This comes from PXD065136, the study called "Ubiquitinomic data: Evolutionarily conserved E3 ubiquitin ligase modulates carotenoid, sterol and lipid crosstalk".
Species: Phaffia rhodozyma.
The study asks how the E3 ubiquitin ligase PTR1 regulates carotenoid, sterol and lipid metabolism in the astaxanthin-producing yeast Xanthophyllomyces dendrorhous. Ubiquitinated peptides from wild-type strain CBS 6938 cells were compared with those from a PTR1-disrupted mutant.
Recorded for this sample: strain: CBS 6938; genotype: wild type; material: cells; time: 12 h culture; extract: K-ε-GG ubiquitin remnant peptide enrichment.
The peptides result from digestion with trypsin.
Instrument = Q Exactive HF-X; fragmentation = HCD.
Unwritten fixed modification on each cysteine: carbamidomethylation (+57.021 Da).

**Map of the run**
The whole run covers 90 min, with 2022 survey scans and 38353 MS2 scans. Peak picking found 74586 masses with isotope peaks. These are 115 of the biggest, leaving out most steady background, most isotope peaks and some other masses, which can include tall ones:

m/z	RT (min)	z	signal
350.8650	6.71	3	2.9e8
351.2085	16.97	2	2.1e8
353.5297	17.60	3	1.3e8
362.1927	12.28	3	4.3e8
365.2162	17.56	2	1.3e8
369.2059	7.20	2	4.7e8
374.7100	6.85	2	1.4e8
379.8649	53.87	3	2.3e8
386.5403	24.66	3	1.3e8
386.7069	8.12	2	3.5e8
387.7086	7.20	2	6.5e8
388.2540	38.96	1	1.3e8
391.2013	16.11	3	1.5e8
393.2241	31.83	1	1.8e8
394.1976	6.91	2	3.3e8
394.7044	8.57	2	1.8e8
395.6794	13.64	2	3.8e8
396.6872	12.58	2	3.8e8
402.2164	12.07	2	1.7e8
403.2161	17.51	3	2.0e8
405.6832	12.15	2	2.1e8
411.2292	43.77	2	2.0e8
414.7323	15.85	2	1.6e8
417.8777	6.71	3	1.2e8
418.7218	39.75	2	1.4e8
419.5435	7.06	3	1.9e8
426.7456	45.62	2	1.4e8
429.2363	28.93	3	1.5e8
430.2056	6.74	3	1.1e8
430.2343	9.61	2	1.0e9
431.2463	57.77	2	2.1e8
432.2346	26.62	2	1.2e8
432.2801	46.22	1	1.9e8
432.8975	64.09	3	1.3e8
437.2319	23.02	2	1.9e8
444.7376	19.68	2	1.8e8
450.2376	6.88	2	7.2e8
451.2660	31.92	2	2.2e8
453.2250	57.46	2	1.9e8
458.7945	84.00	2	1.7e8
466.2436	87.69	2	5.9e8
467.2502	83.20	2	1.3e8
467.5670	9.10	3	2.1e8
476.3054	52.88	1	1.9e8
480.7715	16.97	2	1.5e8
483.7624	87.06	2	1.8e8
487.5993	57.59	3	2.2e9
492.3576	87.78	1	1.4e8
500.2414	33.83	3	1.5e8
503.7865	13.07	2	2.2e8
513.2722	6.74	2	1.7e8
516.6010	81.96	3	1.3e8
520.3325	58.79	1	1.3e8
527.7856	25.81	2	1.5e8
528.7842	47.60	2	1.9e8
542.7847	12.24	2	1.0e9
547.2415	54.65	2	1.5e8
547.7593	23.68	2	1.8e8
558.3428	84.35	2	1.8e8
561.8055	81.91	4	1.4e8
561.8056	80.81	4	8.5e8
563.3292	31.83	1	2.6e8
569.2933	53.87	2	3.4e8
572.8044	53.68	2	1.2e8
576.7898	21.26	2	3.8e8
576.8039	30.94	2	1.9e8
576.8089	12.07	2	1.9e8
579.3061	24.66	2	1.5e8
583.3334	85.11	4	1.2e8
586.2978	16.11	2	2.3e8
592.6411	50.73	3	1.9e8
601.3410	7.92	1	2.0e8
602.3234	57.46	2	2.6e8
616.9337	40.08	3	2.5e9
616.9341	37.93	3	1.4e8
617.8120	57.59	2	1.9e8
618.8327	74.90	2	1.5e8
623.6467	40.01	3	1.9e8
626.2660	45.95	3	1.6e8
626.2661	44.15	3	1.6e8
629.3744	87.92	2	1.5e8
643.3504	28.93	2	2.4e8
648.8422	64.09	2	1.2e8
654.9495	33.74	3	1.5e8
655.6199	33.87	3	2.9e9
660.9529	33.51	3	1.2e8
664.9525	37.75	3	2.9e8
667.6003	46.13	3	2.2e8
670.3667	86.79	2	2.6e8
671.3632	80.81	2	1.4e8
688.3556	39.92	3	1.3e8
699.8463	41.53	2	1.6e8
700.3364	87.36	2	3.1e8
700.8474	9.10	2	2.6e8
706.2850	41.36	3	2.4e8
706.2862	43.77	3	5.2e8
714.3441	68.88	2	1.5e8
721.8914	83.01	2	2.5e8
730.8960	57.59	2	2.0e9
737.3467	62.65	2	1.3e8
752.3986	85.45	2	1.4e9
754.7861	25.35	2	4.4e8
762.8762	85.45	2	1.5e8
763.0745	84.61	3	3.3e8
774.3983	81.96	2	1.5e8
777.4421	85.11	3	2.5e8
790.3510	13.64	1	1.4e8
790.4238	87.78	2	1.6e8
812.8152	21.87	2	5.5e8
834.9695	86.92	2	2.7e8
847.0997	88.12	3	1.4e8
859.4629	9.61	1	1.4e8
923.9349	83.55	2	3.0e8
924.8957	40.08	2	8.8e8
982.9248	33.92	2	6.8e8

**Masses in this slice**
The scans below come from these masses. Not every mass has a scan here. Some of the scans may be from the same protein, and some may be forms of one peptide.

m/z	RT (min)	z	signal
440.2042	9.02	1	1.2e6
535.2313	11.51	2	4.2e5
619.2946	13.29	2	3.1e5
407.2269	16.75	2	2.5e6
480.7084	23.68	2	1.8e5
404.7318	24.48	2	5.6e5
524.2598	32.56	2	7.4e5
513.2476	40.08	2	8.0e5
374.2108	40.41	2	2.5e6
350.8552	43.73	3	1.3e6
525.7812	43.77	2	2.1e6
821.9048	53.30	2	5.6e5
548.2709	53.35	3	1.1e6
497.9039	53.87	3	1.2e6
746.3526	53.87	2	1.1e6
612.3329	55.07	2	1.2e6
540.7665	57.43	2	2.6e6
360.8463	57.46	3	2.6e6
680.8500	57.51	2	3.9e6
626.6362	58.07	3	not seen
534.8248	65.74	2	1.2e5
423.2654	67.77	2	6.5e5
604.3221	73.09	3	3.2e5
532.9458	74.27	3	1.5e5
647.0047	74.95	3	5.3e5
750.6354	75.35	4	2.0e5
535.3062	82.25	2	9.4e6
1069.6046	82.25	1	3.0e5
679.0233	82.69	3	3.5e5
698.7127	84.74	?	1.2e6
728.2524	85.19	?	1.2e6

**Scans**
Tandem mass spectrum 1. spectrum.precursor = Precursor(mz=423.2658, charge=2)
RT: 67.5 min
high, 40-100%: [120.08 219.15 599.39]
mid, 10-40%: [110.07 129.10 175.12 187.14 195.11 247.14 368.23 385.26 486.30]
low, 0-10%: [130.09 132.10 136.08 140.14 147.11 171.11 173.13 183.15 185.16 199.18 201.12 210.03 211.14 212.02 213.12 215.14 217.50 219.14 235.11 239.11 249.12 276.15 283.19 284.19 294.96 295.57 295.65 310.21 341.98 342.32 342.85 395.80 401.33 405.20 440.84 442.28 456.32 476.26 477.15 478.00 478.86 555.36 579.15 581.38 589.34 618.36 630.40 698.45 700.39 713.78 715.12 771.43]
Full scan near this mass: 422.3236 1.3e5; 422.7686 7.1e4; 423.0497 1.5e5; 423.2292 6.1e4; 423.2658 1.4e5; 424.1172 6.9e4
Shortlist:
1. FVLTPIR 0.98
Protein: RNA-binding protein required for biogenesis of the ribosomal 60S subunit (A0A0F7SMI9, Phaffia rhodozyma)
Peak annotations: 120.08 = imm F | 175.12 = y1 | 183.15 = internal-PI-CO | 187.14 = internal-LT-CO | 211.14 = internal-PI | 215.14 = internal-LT | 219.15 = a2 | 247.14 = b2 | 368.23 = y3-NH3 | 385.26 = y3 | 486.30 = y4 | 581.38 = y5-H2O | 599.39 = y5 | 698.45 = y6

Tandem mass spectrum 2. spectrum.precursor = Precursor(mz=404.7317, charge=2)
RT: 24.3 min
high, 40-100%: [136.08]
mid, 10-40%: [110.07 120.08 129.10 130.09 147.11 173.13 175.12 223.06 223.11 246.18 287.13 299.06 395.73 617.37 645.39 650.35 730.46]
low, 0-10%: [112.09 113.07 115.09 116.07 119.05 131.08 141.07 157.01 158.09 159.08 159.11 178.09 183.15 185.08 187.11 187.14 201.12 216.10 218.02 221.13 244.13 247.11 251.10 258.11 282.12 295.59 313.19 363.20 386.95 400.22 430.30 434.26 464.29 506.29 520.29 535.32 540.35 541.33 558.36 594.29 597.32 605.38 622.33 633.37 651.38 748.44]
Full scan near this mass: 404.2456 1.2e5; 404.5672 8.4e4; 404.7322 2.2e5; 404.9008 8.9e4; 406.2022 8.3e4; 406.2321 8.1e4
Shortlist:
1. YSQALVK 0.99
Protein: Sulfide:quinone oxidoreductase, mitochondrial (A0A0F7SFF2, Phaffia rhodozyma)
Peak annotations: 129.10 = y1-H2O | 130.09 = y1-NH3 | 136.08 = imm Y | 147.11 = y1 | 223.11 = a2 | 246.18 = y2 | 251.10 = b2 | 287.13 = internal-SQA | 313.19 = internal-QAL | 400.22 = internal-SQAL | 430.30 = y4 | 541.33 = y5-NH3 | 558.36 = y5 | 645.39 = y6

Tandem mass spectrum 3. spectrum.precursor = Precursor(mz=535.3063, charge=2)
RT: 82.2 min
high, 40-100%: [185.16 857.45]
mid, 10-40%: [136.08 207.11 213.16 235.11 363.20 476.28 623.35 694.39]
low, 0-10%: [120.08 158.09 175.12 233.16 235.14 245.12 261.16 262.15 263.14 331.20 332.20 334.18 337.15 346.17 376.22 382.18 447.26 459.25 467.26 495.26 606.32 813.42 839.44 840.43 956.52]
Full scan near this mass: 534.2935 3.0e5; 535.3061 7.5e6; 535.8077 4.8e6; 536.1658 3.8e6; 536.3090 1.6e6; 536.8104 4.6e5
Shortlist:
1. LVYAFLTSR 0.99
Protein: Nucleolar GTPase/ATPase p130 (A0A0F7SJ29, Phaffia rhodozyma)
Peak annotations: 120.08 = imm F | 136.08 = imm Y | 158.09 = y1-NH3 | 175.12 = y1 | 185.16 = a2 | 207.11 = internal-YA-CO | 213.16 = b2 | 233.16 = internal-FL-CO | 235.11 = internal-YA | 235.14 = internal-VY-CO | 245.12 = y2-NH3 | 261.16 = internal-FL | 262.15 = y2 | 263.14 = internal-VY | 332.20 = internal-AFL | 334.18 = internal-VYA | 346.17 = y3-NH3 | 363.20 = y3 | 376.22 = b3 | 382.18 = internal-YAF | 447.26 = b4 | 459.25 = y4-NH3 | 476.28 = y4 | 495.26 = internal-YAFL | 606.32 = y5-NH3 | 623.35 = y5 | 694.39 = y6 | 839.44 = y7-H2O | 840.43 = y7-NH3 | 857.45 = y7 | 956.52 = y8

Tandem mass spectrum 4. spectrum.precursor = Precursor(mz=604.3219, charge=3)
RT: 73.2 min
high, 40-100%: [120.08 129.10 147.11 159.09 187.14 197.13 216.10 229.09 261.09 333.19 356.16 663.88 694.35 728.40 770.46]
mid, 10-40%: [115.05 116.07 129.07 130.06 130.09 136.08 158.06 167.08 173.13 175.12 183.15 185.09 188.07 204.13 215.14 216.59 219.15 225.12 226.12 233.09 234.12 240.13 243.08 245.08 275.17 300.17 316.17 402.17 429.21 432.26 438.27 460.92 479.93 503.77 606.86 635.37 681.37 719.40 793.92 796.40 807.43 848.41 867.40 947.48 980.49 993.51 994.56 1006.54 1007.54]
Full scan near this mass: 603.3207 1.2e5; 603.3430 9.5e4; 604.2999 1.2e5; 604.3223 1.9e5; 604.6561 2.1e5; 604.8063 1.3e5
Shortlist:
1. [Gln->pyro-Glu]-QLMEGK[GG]EKPQIVWK 0.55
2. [Gln->pyro-Glu]-QLMEGKEK[GG]PQIVWK 0.40
The fragments leave the site open.
Protein: Squalene monooxygenase (A0A0F7SR14, Phaffia rhodozyma)
Peak annotations (first sequence): 129.10 = y1-H2O | 130.09 = y1-NH3 | 147.11 = y1 | 159.09 = imm W | 197.13 = a2 | 225.12 = b2 | 316.17 = y2-NH3 | 333.19 = y2 | 356.16 = b3 | 429.21 = internal-EGK[GG] | 432.26 = y3 | 438.27 = internal-PQIV | 635.37 = y9²⁺ | 663.88 = y10²⁺ | 719.40 = y11-H2O²⁺ | 728.40 = y11²⁺ | 770.46 = y6 | 793.92 = y12²⁺

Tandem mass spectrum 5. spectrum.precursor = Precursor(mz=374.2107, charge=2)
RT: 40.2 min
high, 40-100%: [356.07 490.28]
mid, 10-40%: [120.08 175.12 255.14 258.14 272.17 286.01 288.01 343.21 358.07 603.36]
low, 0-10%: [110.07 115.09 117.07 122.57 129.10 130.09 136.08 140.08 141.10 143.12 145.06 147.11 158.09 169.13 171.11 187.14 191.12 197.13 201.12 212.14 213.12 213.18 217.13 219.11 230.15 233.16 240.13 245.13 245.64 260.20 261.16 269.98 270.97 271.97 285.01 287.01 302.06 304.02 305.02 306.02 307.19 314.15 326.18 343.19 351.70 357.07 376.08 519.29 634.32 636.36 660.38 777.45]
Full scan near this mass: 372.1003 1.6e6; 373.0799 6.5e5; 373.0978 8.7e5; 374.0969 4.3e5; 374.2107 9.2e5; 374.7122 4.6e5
Shortlist:
1. SGLFAPR 0.99
Protein: Sulfide:quinone oxidoreductase, mitochondrial (A0A0F7SFF2, Phaffia rhodozyma)
Peak annotations: 117.07 = a2 | 120.08 = imm F | 143.12 = internal-GL-CO | 145.06 = b2 | 158.09 = y1-NH3 | 171.11 = internal-GL | 175.12 = y1 | 191.12 = internal-FA-CO | 219.11 = internal-FA | 230.15 = a3 | 233.16 = internal-LF-CO | 240.13 = b3-H2O | 245.64 = y4²⁺ | 255.14 = y2-NH3 | 258.14 = b3 | 261.16 = internal-LF | 272.17 = y2 | 326.18 = y3-NH3 | 343.21 = y3 | 490.28 = y4 | 603.36 = y5 | 660.38 = y6

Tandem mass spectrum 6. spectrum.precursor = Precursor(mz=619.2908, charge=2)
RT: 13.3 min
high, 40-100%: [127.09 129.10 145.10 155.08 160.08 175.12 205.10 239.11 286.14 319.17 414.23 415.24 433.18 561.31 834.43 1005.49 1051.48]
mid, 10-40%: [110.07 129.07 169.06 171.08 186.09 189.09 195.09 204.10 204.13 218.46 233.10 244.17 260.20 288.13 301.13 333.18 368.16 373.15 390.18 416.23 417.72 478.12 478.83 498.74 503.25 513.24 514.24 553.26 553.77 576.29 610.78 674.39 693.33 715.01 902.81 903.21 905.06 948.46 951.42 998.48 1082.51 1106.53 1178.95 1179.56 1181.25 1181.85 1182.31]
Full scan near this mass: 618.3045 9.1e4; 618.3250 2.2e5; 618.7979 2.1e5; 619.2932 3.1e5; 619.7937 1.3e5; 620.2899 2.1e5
Shortlist:
1. MTGNCLK[GG]GSR 0.99
Protein: RNA-binding protein required for biogenesis of the ribosomal 60S subunit (A0A0F7SMI9, Phaffia rhodozyma)
Peak annotations: 175.12 = y1 | 205.10 = a2 | 233.10 = b2 | 319.17 = y3 | 417.72 = y6²⁺ | 503.25 = y8²⁺ | 553.77 = y9²⁺ | 561.31 = y4 | 610.78 = precursor-NH3²⁺ | 674.39 = y5 | 834.43 = y6 | 948.46 = y7 | 1005.49 = y8 | 1106.53 = y9

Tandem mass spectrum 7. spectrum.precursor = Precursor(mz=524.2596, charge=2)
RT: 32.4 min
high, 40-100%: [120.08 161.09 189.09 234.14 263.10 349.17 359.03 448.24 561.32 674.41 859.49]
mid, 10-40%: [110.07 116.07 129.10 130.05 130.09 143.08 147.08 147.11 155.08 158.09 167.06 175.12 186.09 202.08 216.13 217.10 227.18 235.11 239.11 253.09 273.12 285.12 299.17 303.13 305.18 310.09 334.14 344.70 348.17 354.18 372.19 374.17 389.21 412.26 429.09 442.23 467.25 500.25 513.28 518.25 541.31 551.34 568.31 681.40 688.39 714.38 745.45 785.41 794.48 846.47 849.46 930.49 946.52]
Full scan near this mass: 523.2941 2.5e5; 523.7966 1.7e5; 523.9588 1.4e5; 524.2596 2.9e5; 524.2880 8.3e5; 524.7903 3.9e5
Shortlist:
1. FDAPVEK[GG]Q 0.99
Protein: Sulfide:quinone oxidoreductase, mitochondrial (A0A0F7SFF2, Phaffia rhodozyma)
Peak annotations: 120.08 = imm F | 130.05 = y1-NH3 | 147.08 = y1 | 235.11 = a2 | 263.10 = b2 | 334.14 = b3 | 372.19 = y2-NH3 | 389.21 = y2 | 500.25 = y3-H2O | 518.25 = y3 | 568.31 = internal-PVEK[GG] | 714.38 = y5 | 785.41 = y6

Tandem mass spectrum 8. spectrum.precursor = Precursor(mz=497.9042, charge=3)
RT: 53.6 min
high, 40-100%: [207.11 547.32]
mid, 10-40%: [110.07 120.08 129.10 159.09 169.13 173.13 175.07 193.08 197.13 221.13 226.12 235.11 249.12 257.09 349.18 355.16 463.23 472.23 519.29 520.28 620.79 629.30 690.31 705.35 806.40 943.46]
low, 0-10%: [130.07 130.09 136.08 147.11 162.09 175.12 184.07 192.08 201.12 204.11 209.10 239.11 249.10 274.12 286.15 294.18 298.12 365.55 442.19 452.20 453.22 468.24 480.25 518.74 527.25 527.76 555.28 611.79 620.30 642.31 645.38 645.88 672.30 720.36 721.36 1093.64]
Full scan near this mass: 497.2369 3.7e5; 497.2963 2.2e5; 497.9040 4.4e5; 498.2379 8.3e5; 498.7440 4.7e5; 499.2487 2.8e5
Shortlist:
1. SFWQHTGEGISSR 0.99
Protein: cystathionine gamma-synthase (A0A0F7SSX0, Phaffia rhodozyma)
Peak annotations: 110.07 = imm H | 120.08 = imm F | 159.09 = imm W | 173.13 = internal-IS-CO | 175.07 = internal-SS | 175.12 = y1 | 201.12 = internal-IS | 207.11 = a2 | 235.11 = b2 | 239.11 = internal-HT | 349.18 = y3 | 452.20 = internal-WQH | 463.23 = y9-H2O²⁺ | 472.23 = y9²⁺ | 519.29 = y5 | 527.25 = y10-H2O²⁺ | 527.76 = y10-H2O²⁺ M+1 | 620.30 = y11-H2O²⁺ | 620.79 = y11-NH3²⁺ | 629.30 = y11²⁺ | 705.35 = y7 | 806.40 = y8 | 943.46 = y9

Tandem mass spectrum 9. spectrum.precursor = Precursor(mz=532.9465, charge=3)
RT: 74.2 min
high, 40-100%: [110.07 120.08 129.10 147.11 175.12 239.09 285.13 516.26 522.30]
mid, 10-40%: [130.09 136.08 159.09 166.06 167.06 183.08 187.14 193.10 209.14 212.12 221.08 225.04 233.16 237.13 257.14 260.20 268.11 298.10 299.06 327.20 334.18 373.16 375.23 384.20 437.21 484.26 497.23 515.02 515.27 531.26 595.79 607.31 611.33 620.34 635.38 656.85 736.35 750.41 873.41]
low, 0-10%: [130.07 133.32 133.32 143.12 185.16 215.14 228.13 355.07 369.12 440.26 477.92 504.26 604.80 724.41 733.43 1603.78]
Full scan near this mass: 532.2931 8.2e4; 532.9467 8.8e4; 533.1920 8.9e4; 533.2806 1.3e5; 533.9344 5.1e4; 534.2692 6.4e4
Shortlist:
1. FHVLNIHTMDELK 0.99
Protein: RNA-binding protein required for biogenesis of the ribosomal 60S subunit (A0A0F7SMI9, Phaffia rhodozyma)
Peak annotations: 110.07 = imm H | 120.08 = imm F | 129.10 = y1-H2O | 130.09 = y1-NH3 | 147.11 = y1 | 257.14 = a2 | 260.20 = y2 | 285.13 = b2 | 327.20 = internal-VLN | 384.20 = b3 | 437.21 = y7²⁺ | 504.26 = y4 | 595.79 = b10-H2O²⁺ | 604.80 = b10²⁺ | 607.31 = y10²⁺ | 611.33 = b5 | 656.85 = y11²⁺ | 724.41 = b6 | 736.35 = y6 | 873.41 = y7

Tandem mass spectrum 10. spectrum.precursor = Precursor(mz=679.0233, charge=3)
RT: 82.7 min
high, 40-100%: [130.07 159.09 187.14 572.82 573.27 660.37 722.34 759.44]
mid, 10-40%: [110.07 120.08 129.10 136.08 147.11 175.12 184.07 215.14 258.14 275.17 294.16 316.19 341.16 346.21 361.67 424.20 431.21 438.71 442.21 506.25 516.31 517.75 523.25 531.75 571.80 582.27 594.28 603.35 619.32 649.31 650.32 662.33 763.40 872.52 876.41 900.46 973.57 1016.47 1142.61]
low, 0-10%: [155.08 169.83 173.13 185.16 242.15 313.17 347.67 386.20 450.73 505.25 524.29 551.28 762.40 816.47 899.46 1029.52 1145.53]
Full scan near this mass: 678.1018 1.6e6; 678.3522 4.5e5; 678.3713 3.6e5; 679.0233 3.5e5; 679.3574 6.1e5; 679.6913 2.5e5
Shortlist:
1. [Carbamyl]-LHHYQPGWTLVGSGLAQK 0.80
Protein: Sulfide:quinone oxidoreductase, mitochondrial (A0A0F7SFF2, Phaffia rhodozyma), if the peptide is right
Peak annotations: 110.07 = imm H | 129.10 = a1 | 136.08 = imm Y | 147.11 = y1 | 155.08 = internal-PG | 159.09 = imm W | 187.14 = internal-TL-CO | 215.14 = internal-TL | 242.15 = internal-GLA | 258.14 = y2-NH3 | 275.17 = y2 | 294.16 = b2 | 341.16 = internal-PGW | 346.21 = y3 | 361.67 = b5²⁺ | 431.21 = b3 | 438.71 = b7²⁺ | 442.21 = internal-PGWT | 516.31 = y5 | 531.75 = b8²⁺ | 573.27 = b9-H2O²⁺ | 582.27 = b9²⁺ | 594.28 = b4 | 603.35 = y6 | 660.37 = y7 | 722.34 = b5 | 759.44 = y8 | 872.52 = y9 | 876.41 = b7 | 973.57 = y10 | 1145.53 = b9-H2O

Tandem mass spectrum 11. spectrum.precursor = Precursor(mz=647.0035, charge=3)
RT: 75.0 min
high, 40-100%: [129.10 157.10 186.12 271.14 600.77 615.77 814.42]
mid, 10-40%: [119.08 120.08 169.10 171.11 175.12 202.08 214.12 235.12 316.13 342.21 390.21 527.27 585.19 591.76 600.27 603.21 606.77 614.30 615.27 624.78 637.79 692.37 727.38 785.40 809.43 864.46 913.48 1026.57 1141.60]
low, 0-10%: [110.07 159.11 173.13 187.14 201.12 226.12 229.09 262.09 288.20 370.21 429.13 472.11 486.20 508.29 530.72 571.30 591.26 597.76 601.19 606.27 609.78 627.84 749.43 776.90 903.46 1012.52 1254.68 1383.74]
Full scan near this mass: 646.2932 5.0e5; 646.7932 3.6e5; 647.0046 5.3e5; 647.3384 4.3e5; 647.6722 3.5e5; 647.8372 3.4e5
Shortlist:
1. GVNVSNNLDLVSLSHTNR 0.99
Protein: Sulfide:quinone oxidoreductase, mitochondrial (A0A0F7SFF2, Phaffia rhodozyma)
Peak annotations: 110.07 = imm H | 129.10 = a2 | 157.10 = b2 | 173.13 = internal-SL-CO | 175.12 = y1 | 186.12 = internal-VN-CO | 201.12 = internal-SL | 202.08 = internal-SN | 214.12 = internal-VN | 229.09 = internal-NN | 271.14 = b3 | 316.13 = internal-SNN | 342.21 = a4 | 370.21 = b4 | 390.21 = y3 | 527.27 = y4 | 571.30 = y10²⁺ | 614.30 = y5 | 627.84 = y11²⁺ | 727.38 = y6 | 785.40 = y14²⁺ | 814.42 = y7 | 913.48 = y8 | 1026.57 = y9 | 1141.60 = y10 | 1254.68 = y11

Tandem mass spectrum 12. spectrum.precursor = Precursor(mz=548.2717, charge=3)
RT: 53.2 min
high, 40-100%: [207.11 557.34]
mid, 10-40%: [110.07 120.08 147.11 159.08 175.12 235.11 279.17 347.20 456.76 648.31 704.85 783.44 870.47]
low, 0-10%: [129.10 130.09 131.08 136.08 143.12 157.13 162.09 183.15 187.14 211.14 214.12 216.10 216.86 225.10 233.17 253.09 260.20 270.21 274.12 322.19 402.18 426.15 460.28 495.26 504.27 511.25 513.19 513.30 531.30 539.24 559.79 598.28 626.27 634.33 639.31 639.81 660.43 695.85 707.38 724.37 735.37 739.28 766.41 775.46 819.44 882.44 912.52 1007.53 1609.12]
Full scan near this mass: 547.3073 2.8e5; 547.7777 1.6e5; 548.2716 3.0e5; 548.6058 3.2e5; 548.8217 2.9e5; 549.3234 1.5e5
Shortlist:
1. SFLCQHSPEPIATR 0.99
Protein: cystathionine gamma-synthase (A0A0F7SSX0, Phaffia rhodozyma)
Peak annotations: 110.07 = imm H | 120.08 = imm F | 175.12 = y1 | 183.15 = internal-PI-CO | 207.11 = a2 | 211.14 = internal-PI | 225.10 = internal-HS | 235.11 = b2 | 274.12 = internal-LC | 279.17 = y5²⁺ | 347.20 = y3 | 402.18 = internal-LCQ | 426.15 = internal-CQH | 460.28 = y4 | 495.26 = y9-H2O²⁺ | 504.27 = y9²⁺ | 513.19 = internal-CQHS | 539.24 = internal-LCQH | 557.34 = y5 | 559.79 = y10-NH3²⁺ | 639.31 = y11-H2O²⁺ | 639.81 = b11-H2O²⁺ | 648.31 = y11²⁺ | 695.85 = y12-H2O²⁺ | 704.85 = y12²⁺ | 766.41 = y7-NH3 | 783.44 = y7 | 870.47 = y8 | 1007.53 = y9
Further peaks fit a co-eluting peptide: ALHDSLSIIK, charge 2, m/z 548.82; its peaks: 147.11 = y1 | 260.20 = y2 | 322.19 = b3 | 660.43 = y6 | 724.37 = b7 | 775.46 = y7 | 912.52 = y8

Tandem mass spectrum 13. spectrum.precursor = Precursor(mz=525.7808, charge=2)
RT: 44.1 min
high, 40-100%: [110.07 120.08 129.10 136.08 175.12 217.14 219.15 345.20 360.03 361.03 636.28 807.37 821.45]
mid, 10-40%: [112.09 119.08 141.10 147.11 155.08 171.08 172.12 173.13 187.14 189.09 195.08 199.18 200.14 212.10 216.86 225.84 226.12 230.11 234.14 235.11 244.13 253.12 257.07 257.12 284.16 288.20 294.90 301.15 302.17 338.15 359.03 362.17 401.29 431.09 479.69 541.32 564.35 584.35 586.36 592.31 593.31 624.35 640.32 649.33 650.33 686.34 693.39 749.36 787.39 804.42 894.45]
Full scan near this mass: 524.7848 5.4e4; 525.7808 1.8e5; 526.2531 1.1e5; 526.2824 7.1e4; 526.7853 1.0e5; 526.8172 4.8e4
Shortlist:
1. TQQEYLLR 0.99
Protein: Uncharacterized conserved protein (A0A0F7SQ26, Phaffia rhodozyma)
Peak annotations: 112.09 = imm R-NH3 | 136.08 = imm Y | 175.12 = y1 | 212.10 = b2-H2O | 230.11 = b2 | 288.20 = y2 | 401.29 = y3 | 564.35 = y4 | 693.39 = y5 | 804.42 = y6-NH3 | 821.45 = y6

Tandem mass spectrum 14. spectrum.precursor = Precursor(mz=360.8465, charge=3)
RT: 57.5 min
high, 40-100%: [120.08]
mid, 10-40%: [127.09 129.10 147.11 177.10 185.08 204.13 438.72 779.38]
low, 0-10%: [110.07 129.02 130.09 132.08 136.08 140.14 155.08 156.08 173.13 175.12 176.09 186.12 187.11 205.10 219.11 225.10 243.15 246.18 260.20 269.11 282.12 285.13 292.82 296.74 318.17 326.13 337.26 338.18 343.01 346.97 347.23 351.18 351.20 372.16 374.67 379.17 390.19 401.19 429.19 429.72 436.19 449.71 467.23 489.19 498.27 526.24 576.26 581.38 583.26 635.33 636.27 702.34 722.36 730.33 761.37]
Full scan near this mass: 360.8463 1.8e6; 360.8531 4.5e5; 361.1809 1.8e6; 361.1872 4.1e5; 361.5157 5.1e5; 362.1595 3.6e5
Shortlist:
1. FGPGSHFFGK 0.99
Protein: cystathionine gamma-synthase (A0A0F7SSX0, Phaffia rhodozyma)
Peak annotations: 110.07 = imm H | 120.08 = imm F | 127.09 = internal-GP-CO | 129.10 = y1-H2O | 130.09 = y1-NH3 | 147.11 = y1 | 155.08 = internal-GP | 177.10 = a2 | 186.12 = y2-H2O | 187.11 = y2-NH3 | 204.13 = y2 | 205.10 = b2 | 225.10 = internal-SH | 282.12 = internal-GSH | 285.13 = internal-HF | 292.82 = y8³⁺ | 318.17 = y5²⁺ | 351.20 = y3 | 372.16 = internal-SHF | 379.17 = internal-PGSH | 390.19 = y7²⁺ | 429.19 = internal-GSHF | 429.72 = y8-H2O²⁺ | 438.72 = y8²⁺ | 467.23 = y9²⁺ | 498.27 = y4 | 526.24 = internal-PGSHF | 583.26 = b6 | 635.33 = y5 | 702.34 = a7 | 722.36 = y6 | 730.33 = b7 | 761.37 = y7-H2O | 779.38 = y7

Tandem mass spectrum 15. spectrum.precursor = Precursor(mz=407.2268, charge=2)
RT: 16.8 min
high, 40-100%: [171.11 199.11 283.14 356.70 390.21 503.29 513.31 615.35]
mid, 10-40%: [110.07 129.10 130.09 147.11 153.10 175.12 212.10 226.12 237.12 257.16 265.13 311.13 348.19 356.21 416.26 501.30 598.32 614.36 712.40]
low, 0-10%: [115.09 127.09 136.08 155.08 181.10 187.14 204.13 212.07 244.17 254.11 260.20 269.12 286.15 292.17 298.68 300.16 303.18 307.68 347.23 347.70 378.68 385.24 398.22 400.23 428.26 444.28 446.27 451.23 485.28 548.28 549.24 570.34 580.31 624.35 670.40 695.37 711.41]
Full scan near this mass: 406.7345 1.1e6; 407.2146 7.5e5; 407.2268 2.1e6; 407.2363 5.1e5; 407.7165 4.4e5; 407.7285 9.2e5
Shortlist:
1. TPNGPSIK 0.99
Protein: RNA-binding protein required for biogenesis of the ribosomal 60S subunit (A0A0F7SMI9, Phaffia rhodozyma)
Peak annotations: 129.10 = y1-H2O | 130.09 = y1-NH3 | 147.11 = y1 | 171.11 = a2 | 181.10 = b2-H2O | 199.11 = b2 | 260.20 = y2 | 269.12 = internal-PNG | 347.23 = y3 | 347.70 = y7-H2O²⁺ | 348.19 = y7-NH3²⁺ | 356.70 = y7²⁺ | 398.22 = precursor-H2O²⁺ | 444.28 = y4 | 501.30 = y5 | 598.32 = y6-NH3 | 615.35 = y6 | 695.37 = y7-NH3 | 712.40 = y7
Further peaks fit a co-eluting peptide: TPTPIQR, charge 2, m/z 406.73; its peaks: 175.12 = y1 | 300.16 = b3 | 303.18 = y2 | 416.26 = y3 | 513.31 = y4 | 614.36 = y5 | 711.41 = y6

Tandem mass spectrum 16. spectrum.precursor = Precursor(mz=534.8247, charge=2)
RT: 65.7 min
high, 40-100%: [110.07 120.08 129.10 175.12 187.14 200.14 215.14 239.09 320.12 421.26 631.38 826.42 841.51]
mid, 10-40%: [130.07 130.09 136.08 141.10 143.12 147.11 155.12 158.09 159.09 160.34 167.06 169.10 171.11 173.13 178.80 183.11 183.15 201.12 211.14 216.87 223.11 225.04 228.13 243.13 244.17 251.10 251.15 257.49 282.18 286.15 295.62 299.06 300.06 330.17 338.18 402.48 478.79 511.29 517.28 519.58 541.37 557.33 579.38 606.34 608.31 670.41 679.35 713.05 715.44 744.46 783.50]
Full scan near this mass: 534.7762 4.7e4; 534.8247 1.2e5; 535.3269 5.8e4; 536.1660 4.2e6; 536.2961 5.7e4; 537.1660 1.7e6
Shortlist:
1. NLPLASAALAK 0.80
Protein: cystathionine gamma-synthase (A0A0F7SSX0, Phaffia rhodozyma), if the peptide is right
Peak annotations: 129.10 = y1-H2O | 130.09 = y1-NH3 | 147.11 = y1 | 200.14 = a2 | 201.12 = y2-NH3 | 228.13 = b2 | 282.18 = internal-PLA | 421.26 = y9²⁺ | 511.29 = internal-PLASAA | 631.38 = y7 | 744.46 = y8 | 841.51 = y9

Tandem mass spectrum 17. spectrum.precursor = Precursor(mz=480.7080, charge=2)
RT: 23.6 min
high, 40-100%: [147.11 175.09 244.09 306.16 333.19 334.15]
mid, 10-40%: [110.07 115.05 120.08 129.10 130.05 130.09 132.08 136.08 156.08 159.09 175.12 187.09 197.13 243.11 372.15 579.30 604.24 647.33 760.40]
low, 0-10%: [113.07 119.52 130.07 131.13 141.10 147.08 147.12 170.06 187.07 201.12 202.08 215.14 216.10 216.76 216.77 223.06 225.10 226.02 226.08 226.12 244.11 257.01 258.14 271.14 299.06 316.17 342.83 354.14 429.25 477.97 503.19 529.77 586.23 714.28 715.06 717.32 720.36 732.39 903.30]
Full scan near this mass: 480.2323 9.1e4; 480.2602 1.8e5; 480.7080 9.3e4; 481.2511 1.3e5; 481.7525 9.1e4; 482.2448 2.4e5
Shortlist:
1. GGEITMESH 0.99
Protein: Nucleolar GTPase/ATPase p130 (A0A0F7SJ29, Phaffia rhodozyma)
Peak annotations: 110.07 = imm H | 115.05 = b2 | 156.08 = y1 | 216.10 = a3 | 225.10 = y2-H2O | 226.08 = b3-H2O | 243.11 = y2 | 244.09 = b3 | 354.14 = y3-H2O | 372.15 = y3 | 503.19 = y4 | 586.23 = y5-H2O | 604.24 = y5 | 717.32 = y6

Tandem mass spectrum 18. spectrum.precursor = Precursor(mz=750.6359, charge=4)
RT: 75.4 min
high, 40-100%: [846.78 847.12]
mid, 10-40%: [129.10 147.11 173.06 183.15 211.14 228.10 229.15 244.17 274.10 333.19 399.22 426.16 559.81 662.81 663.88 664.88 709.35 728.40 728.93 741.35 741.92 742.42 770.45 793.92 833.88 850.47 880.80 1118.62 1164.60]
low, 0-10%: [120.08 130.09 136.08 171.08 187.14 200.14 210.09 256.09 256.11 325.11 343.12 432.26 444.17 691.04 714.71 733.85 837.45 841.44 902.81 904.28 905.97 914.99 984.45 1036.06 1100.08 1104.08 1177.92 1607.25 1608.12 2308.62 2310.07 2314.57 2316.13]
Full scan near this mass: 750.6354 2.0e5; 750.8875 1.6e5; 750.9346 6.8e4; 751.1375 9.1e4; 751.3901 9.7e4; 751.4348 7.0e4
Shortlist:
1. DGTSTPLEEK[GG]QLMEGK[GG]EKPQIVWK 0.45
2. DGTSTPLEEK[GG]QLMEGKEK[GG]PQIVWK 0.45
The fragments leave the site open.
Protein: Squalene monooxygenase (A0A0F7SR14, Phaffia rhodozyma)
Peak annotations (first sequence): 129.10 = y1-H2O | 130.09 = y1-NH3 | 147.11 = y1 | 173.06 = b2 | 256.09 = b3-H2O | 274.10 = b3 | 333.19 = y2 | 343.12 = b4-H2O | 399.22 = internal-STPL | 432.26 = y3 | 444.17 = b5-H2O | 663.88 = y10²⁺ | 728.40 = y11²⁺ | 770.45 = y6 | 793.92 = y12²⁺ | 846.78 = y19³⁺ | 847.12 = y19³⁺ M+1 | 850.47 = y13²⁺ | 905.97 = y14-NH3²⁺ | 1100.08 = y16²⁺ | 1164.60 = y17²⁺ | 2310.07 = b19-NH3

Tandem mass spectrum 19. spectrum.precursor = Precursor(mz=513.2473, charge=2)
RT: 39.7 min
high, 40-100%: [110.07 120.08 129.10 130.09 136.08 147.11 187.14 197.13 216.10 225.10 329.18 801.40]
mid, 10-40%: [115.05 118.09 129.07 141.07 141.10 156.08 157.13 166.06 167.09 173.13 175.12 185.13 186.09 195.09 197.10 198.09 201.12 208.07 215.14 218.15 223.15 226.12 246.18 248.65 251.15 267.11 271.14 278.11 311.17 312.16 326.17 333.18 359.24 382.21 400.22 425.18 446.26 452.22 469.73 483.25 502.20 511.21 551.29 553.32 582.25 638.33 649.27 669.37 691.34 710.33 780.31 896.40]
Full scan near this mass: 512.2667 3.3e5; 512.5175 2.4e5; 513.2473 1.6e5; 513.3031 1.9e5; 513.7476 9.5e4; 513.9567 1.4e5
Shortlist:
1. SHYNFMVK 0.99
Protein: Sulfide:quinone oxidoreductase, mitochondrial (A0A0F7SFF2, Phaffia rhodozyma)
Peak annotations: 110.07 = imm H | 120.08 = imm F | 129.10 = y1-H2O | 130.09 = y1-NH3 | 136.08 = imm Y | 147.11 = y1 | 197.10 = a2 | 225.10 = b2 | 246.18 = y2 | 425.18 = internal-YNF | 469.73 = y7²⁺ | 502.20 = b4 | 638.33 = y5 | 649.27 = b5 | 780.31 = b6 | 801.40 = y6

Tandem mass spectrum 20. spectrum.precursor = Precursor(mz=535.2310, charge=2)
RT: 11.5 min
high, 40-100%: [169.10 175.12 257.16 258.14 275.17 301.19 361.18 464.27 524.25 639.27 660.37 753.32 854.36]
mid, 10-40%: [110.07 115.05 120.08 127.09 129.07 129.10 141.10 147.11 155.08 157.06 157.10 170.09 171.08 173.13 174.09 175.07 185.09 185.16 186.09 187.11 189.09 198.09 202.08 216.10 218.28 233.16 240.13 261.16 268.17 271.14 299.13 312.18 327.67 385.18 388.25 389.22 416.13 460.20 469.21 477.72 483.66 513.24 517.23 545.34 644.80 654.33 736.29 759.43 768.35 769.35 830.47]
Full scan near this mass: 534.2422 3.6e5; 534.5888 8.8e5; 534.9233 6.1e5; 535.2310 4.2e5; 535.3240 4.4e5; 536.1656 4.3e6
Shortlist:
1. GGTTNDYGER 0.99
Protein: Nucleolar GTPase/ATPase p130 (A0A0F7SJ29, Phaffia rhodozyma)
Peak annotations: 115.05 = b2 | 175.12 = y1 | 198.09 = b3-H2O | 216.10 = b3 | 299.13 = b4-H2O | 361.18 = y3 | 469.21 = y8-H2O²⁺ | 524.25 = y4 | 639.27 = y5 | 736.29 = y6-NH3 | 753.32 = y6 | 854.36 = y7

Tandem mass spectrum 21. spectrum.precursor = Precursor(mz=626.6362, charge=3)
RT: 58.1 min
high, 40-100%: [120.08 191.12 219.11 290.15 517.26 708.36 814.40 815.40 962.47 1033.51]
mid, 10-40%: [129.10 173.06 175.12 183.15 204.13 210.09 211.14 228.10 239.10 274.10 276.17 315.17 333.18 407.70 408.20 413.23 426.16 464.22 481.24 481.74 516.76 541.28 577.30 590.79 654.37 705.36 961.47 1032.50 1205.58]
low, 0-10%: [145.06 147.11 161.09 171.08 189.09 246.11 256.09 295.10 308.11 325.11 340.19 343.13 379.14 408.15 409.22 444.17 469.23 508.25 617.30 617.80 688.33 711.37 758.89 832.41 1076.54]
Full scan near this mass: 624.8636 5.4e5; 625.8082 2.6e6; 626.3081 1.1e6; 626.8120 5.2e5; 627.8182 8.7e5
Shortlist:
1. DGTSTPLEEK[GG]QLMEGK picked at isotope +1 0.99
Protein: Squalene monooxygenase (A0A0F7SR14, Phaffia rhodozyma)
Peak annotations: 129.10 = y1-H2O | 145.06 = a2 | 147.11 = y1 | 173.06 = b2 | 204.13 = y2 | 246.11 = a3 | 256.09 = b3-H2O | 274.10 = b3 | 315.17 = y3-H2O | 333.18 = y3 | 340.19 = internal-PLE | 343.13 = b4-H2O | 444.17 = b5-H2O | 464.22 = y4 | 469.23 = internal-PLEE | 577.30 = y5 | 688.33 = y6-NH3 | 705.36 = y6 | 708.36 = y11²⁺ | 758.89 = y12²⁺ | 1076.54 = y8 | 1205.58 = y9

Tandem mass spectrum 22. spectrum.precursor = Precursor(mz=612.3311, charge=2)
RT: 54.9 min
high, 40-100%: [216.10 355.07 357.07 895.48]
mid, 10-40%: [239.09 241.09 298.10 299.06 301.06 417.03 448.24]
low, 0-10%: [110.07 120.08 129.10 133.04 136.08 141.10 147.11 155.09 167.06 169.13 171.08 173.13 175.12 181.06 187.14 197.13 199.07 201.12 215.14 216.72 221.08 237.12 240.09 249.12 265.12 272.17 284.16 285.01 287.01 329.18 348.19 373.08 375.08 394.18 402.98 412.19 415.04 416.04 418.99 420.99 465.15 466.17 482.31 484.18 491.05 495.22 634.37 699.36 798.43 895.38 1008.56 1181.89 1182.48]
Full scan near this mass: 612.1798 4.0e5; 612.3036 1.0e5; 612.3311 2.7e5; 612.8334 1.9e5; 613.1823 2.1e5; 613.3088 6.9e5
Shortlist:
1. SQIPVGCPIPR 0.99
Protein: cystathionine gamma-synthase (A0A0F7SSX0, Phaffia rhodozyma)
Peak annotations: 133.04 = imm C(cam) | 175.12 = y1 | 199.07 = b2-NH3 | 216.10 = b2 | 272.17 = y2 | 329.18 = b3 | 448.24 = y8²⁺ | 482.31 = y4 | 699.36 = y6 | 798.43 = y7 | 895.48 = y8 | 1008.56 = y9

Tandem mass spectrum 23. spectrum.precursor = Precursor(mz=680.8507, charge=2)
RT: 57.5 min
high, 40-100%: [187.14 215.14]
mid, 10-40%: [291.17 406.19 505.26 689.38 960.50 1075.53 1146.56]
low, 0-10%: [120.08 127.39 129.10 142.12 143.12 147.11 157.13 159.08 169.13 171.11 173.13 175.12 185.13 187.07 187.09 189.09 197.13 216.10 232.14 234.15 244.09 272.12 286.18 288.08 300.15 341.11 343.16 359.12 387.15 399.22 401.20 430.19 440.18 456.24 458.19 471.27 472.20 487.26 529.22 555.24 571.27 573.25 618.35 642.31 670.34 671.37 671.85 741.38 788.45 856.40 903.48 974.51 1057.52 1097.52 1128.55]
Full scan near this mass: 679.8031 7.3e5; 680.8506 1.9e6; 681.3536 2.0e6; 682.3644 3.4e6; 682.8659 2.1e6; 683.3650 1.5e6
Shortlist:
1. TLADGDVAIVDGSK 0.99
Protein: Sulfide:quinone oxidoreductase, mitochondrial (A0A0F7SFF2, Phaffia rhodozyma)
Peak annotations: 129.10 = y1-H2O | 143.12 = internal-VA-CO | 147.11 = y1 | 157.13 = internal-LA-CO | 159.08 = internal-AD-CO | 171.11 = internal-VA | 185.13 = internal-LA | 187.07 = internal-AD | 187.14 = a2 | 197.13 = b2-H2O | 215.14 = b2 | 234.15 = y2 | 244.09 = internal-ADG | 272.12 = internal-GDV | 286.18 = b3 | 288.08 = internal-DGD | 291.17 = y3 | 300.15 = internal-LAD | 343.16 = internal-GDVA | 359.12 = internal-ADGD | 387.15 = internal-DGDV | 399.22 = internal-DVAI | 401.20 = b4 | 406.19 = y4 | 505.26 = y5 | 555.24 = b6-H2O | 573.25 = b6 | 618.35 = y6 | 671.37 = y7-H2O | 671.85 = precursor-H2O²⁺ | 689.38 = y7 | 788.45 = y8 | 903.48 = y9 | 960.50 = y10 | 1057.52 = y11-H2O | 1075.53 = y11 | 1128.55 = y12-H2O | 1146.56 = y12

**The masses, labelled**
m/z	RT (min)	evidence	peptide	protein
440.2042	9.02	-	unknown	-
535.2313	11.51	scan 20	GGTTNDYGER	Nucleolar GTPase/ATPase p130 (A0A0F7SJ29)
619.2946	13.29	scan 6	MTGNCLK[GG]GSR	RNA-binding protein required for biogenesis of the ribosomal 60S subunit (A0A0F7SMI9)
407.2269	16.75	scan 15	TPNGPSIK	RNA-binding protein required for biogenesis of the ribosomal 60S subunit (A0A0F7SMI9)
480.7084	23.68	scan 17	GGEITMESH	Nucleolar GTPase/ATPase p130 (A0A0F7SJ29)
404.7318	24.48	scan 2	YSQALVK	Sulfide:quinone oxidoreductase, mitochondrial (A0A0F7SFF2)
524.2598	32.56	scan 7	FDAPVEK[GG]Q	Sulfide:quinone oxidoreductase, mitochondrial (A0A0F7SFF2)
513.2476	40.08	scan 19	SHYNFMVK	Sulfide:quinone oxidoreductase, mitochondrial (A0A0F7SFF2)
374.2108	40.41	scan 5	SGLFAPR	Sulfide:quinone oxidoreductase, mitochondrial (A0A0F7SFF2)
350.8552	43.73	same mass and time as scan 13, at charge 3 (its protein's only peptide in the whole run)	TQQEYLLR	Uncharacterized conserved protein (A0A0F7SQ26) (rests on one peptide)
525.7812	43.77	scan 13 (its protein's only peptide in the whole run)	TQQEYLLR	Uncharacterized conserved protein (A0A0F7SQ26) (rests on one peptide)
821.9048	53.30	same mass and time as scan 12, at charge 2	SFLCQHSPEPIATR	cystathionine gamma-synthase (A0A0F7SSX0)
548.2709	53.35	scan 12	SFLCQHSPEPIATR	cystathionine gamma-synthase (A0A0F7SSX0)
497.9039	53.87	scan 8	SFWQHTGEGISSR	cystathionine gamma-synthase (A0A0F7SSX0)
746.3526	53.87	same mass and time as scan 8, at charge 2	SFWQHTGEGISSR	cystathionine gamma-synthase (A0A0F7SSX0)
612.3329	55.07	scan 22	SQIPVGCPIPR	cystathionine gamma-synthase (A0A0F7SSX0)
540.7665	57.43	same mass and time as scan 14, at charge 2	FGPGSHFFGK	cystathionine gamma-synthase (A0A0F7SSX0)
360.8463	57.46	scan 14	FGPGSHFFGK	cystathionine gamma-synthase (A0A0F7SSX0)
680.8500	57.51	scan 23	TLADGDVAIVDGSK	Sulfide:quinone oxidoreductase, mitochondrial (A0A0F7SFF2)
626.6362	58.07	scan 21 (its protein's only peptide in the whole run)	DGTSTPLEEK[GG]QLMEGK picked at isotope +1	Squalene monooxygenase (A0A0F7SR14) (rests on one peptide)
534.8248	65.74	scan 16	NLPLASAALAK (uncertain)	cystathionine gamma-synthase (A0A0F7SSX0), if the peptide is right
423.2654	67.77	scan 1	FVLTPIR	RNA-binding protein required for biogenesis of the ribosomal 60S subunit (A0A0F7SMI9)
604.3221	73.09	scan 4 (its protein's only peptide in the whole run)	[Gln->pyro-Glu]-QLMEGK[GG]EKPQIVWK (site uncertain)	Squalene monooxygenase (A0A0F7SR14) (rests on one peptide)
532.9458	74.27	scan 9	FHVLNIHTMDELK	RNA-binding protein required for biogenesis of the ribosomal 60S subunit (A0A0F7SMI9)
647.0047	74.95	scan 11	GVNVSNNLDLVSLSHTNR	Sulfide:quinone oxidoreductase, mitochondrial (A0A0F7SFF2)
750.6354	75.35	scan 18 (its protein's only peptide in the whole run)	DGTSTPLEEK[GG]QLMEGK[GG]EKPQIVWK (site uncertain)	Squalene monooxygenase (A0A0F7SR14) (rests on one peptide)
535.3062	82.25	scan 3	LVYAFLTSR	Nucleolar GTPase/ATPase p130 (A0A0F7SJ29)
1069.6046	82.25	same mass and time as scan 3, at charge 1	LVYAFLTSR	Nucleolar GTPase/ATPase p130 (A0A0F7SJ29)
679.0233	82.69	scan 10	[Carbamyl]-LHHYQPGWTLVGSGLAQK (uncertain)	Sulfide:quinone oxidoreductase, mitochondrial (A0A0F7SFF2), if the peptide is right
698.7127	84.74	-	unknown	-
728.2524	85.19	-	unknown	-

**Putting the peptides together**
- Scans 1, 6, 9 and 15: 4 peptides of RNA-binding protein required for biogenesis of the ribosomal 60S subunit (A0A0F7SMI9, Phaffia rhodozyma). These scans cover residues 129-159 and 241-247 of its 313 residues.
- Scans 2, 5, 7, 11, 19 and 23: 6 peptides of Sulfide:quinone oxidoreductase, mitochondrial (A0A0F7SFF2, Phaffia rhodozyma). These scans cover residues 51-64, 231-237, 243-260, 415-422 and 429-443 of its 443 residues. Scan 10 may belong here too.
- Scans 3, 17 and 20: 3 peptides of Nucleolar GTPase/ATPase p130 (A0A0F7SJ29, Phaffia rhodozyma). These scans cover residues 73-81, 404-413 and 440-448 of its 453 residues.
- Scans 4, 18 and 21: 3 peptides of Squalene monooxygenase (A0A0F7SR14, Phaffia rhodozyma). These scans cover residues 458-481 of its 515 residues.
- Scans 8, 12, 14 and 22: 4 peptides of cystathionine gamma-synthase (A0A0F7SSX0, Phaffia rhodozyma). These scans cover residues 9-19, 94-107, 155-167 and 350-359 of its 658 residues. Scan 16 may belong here too.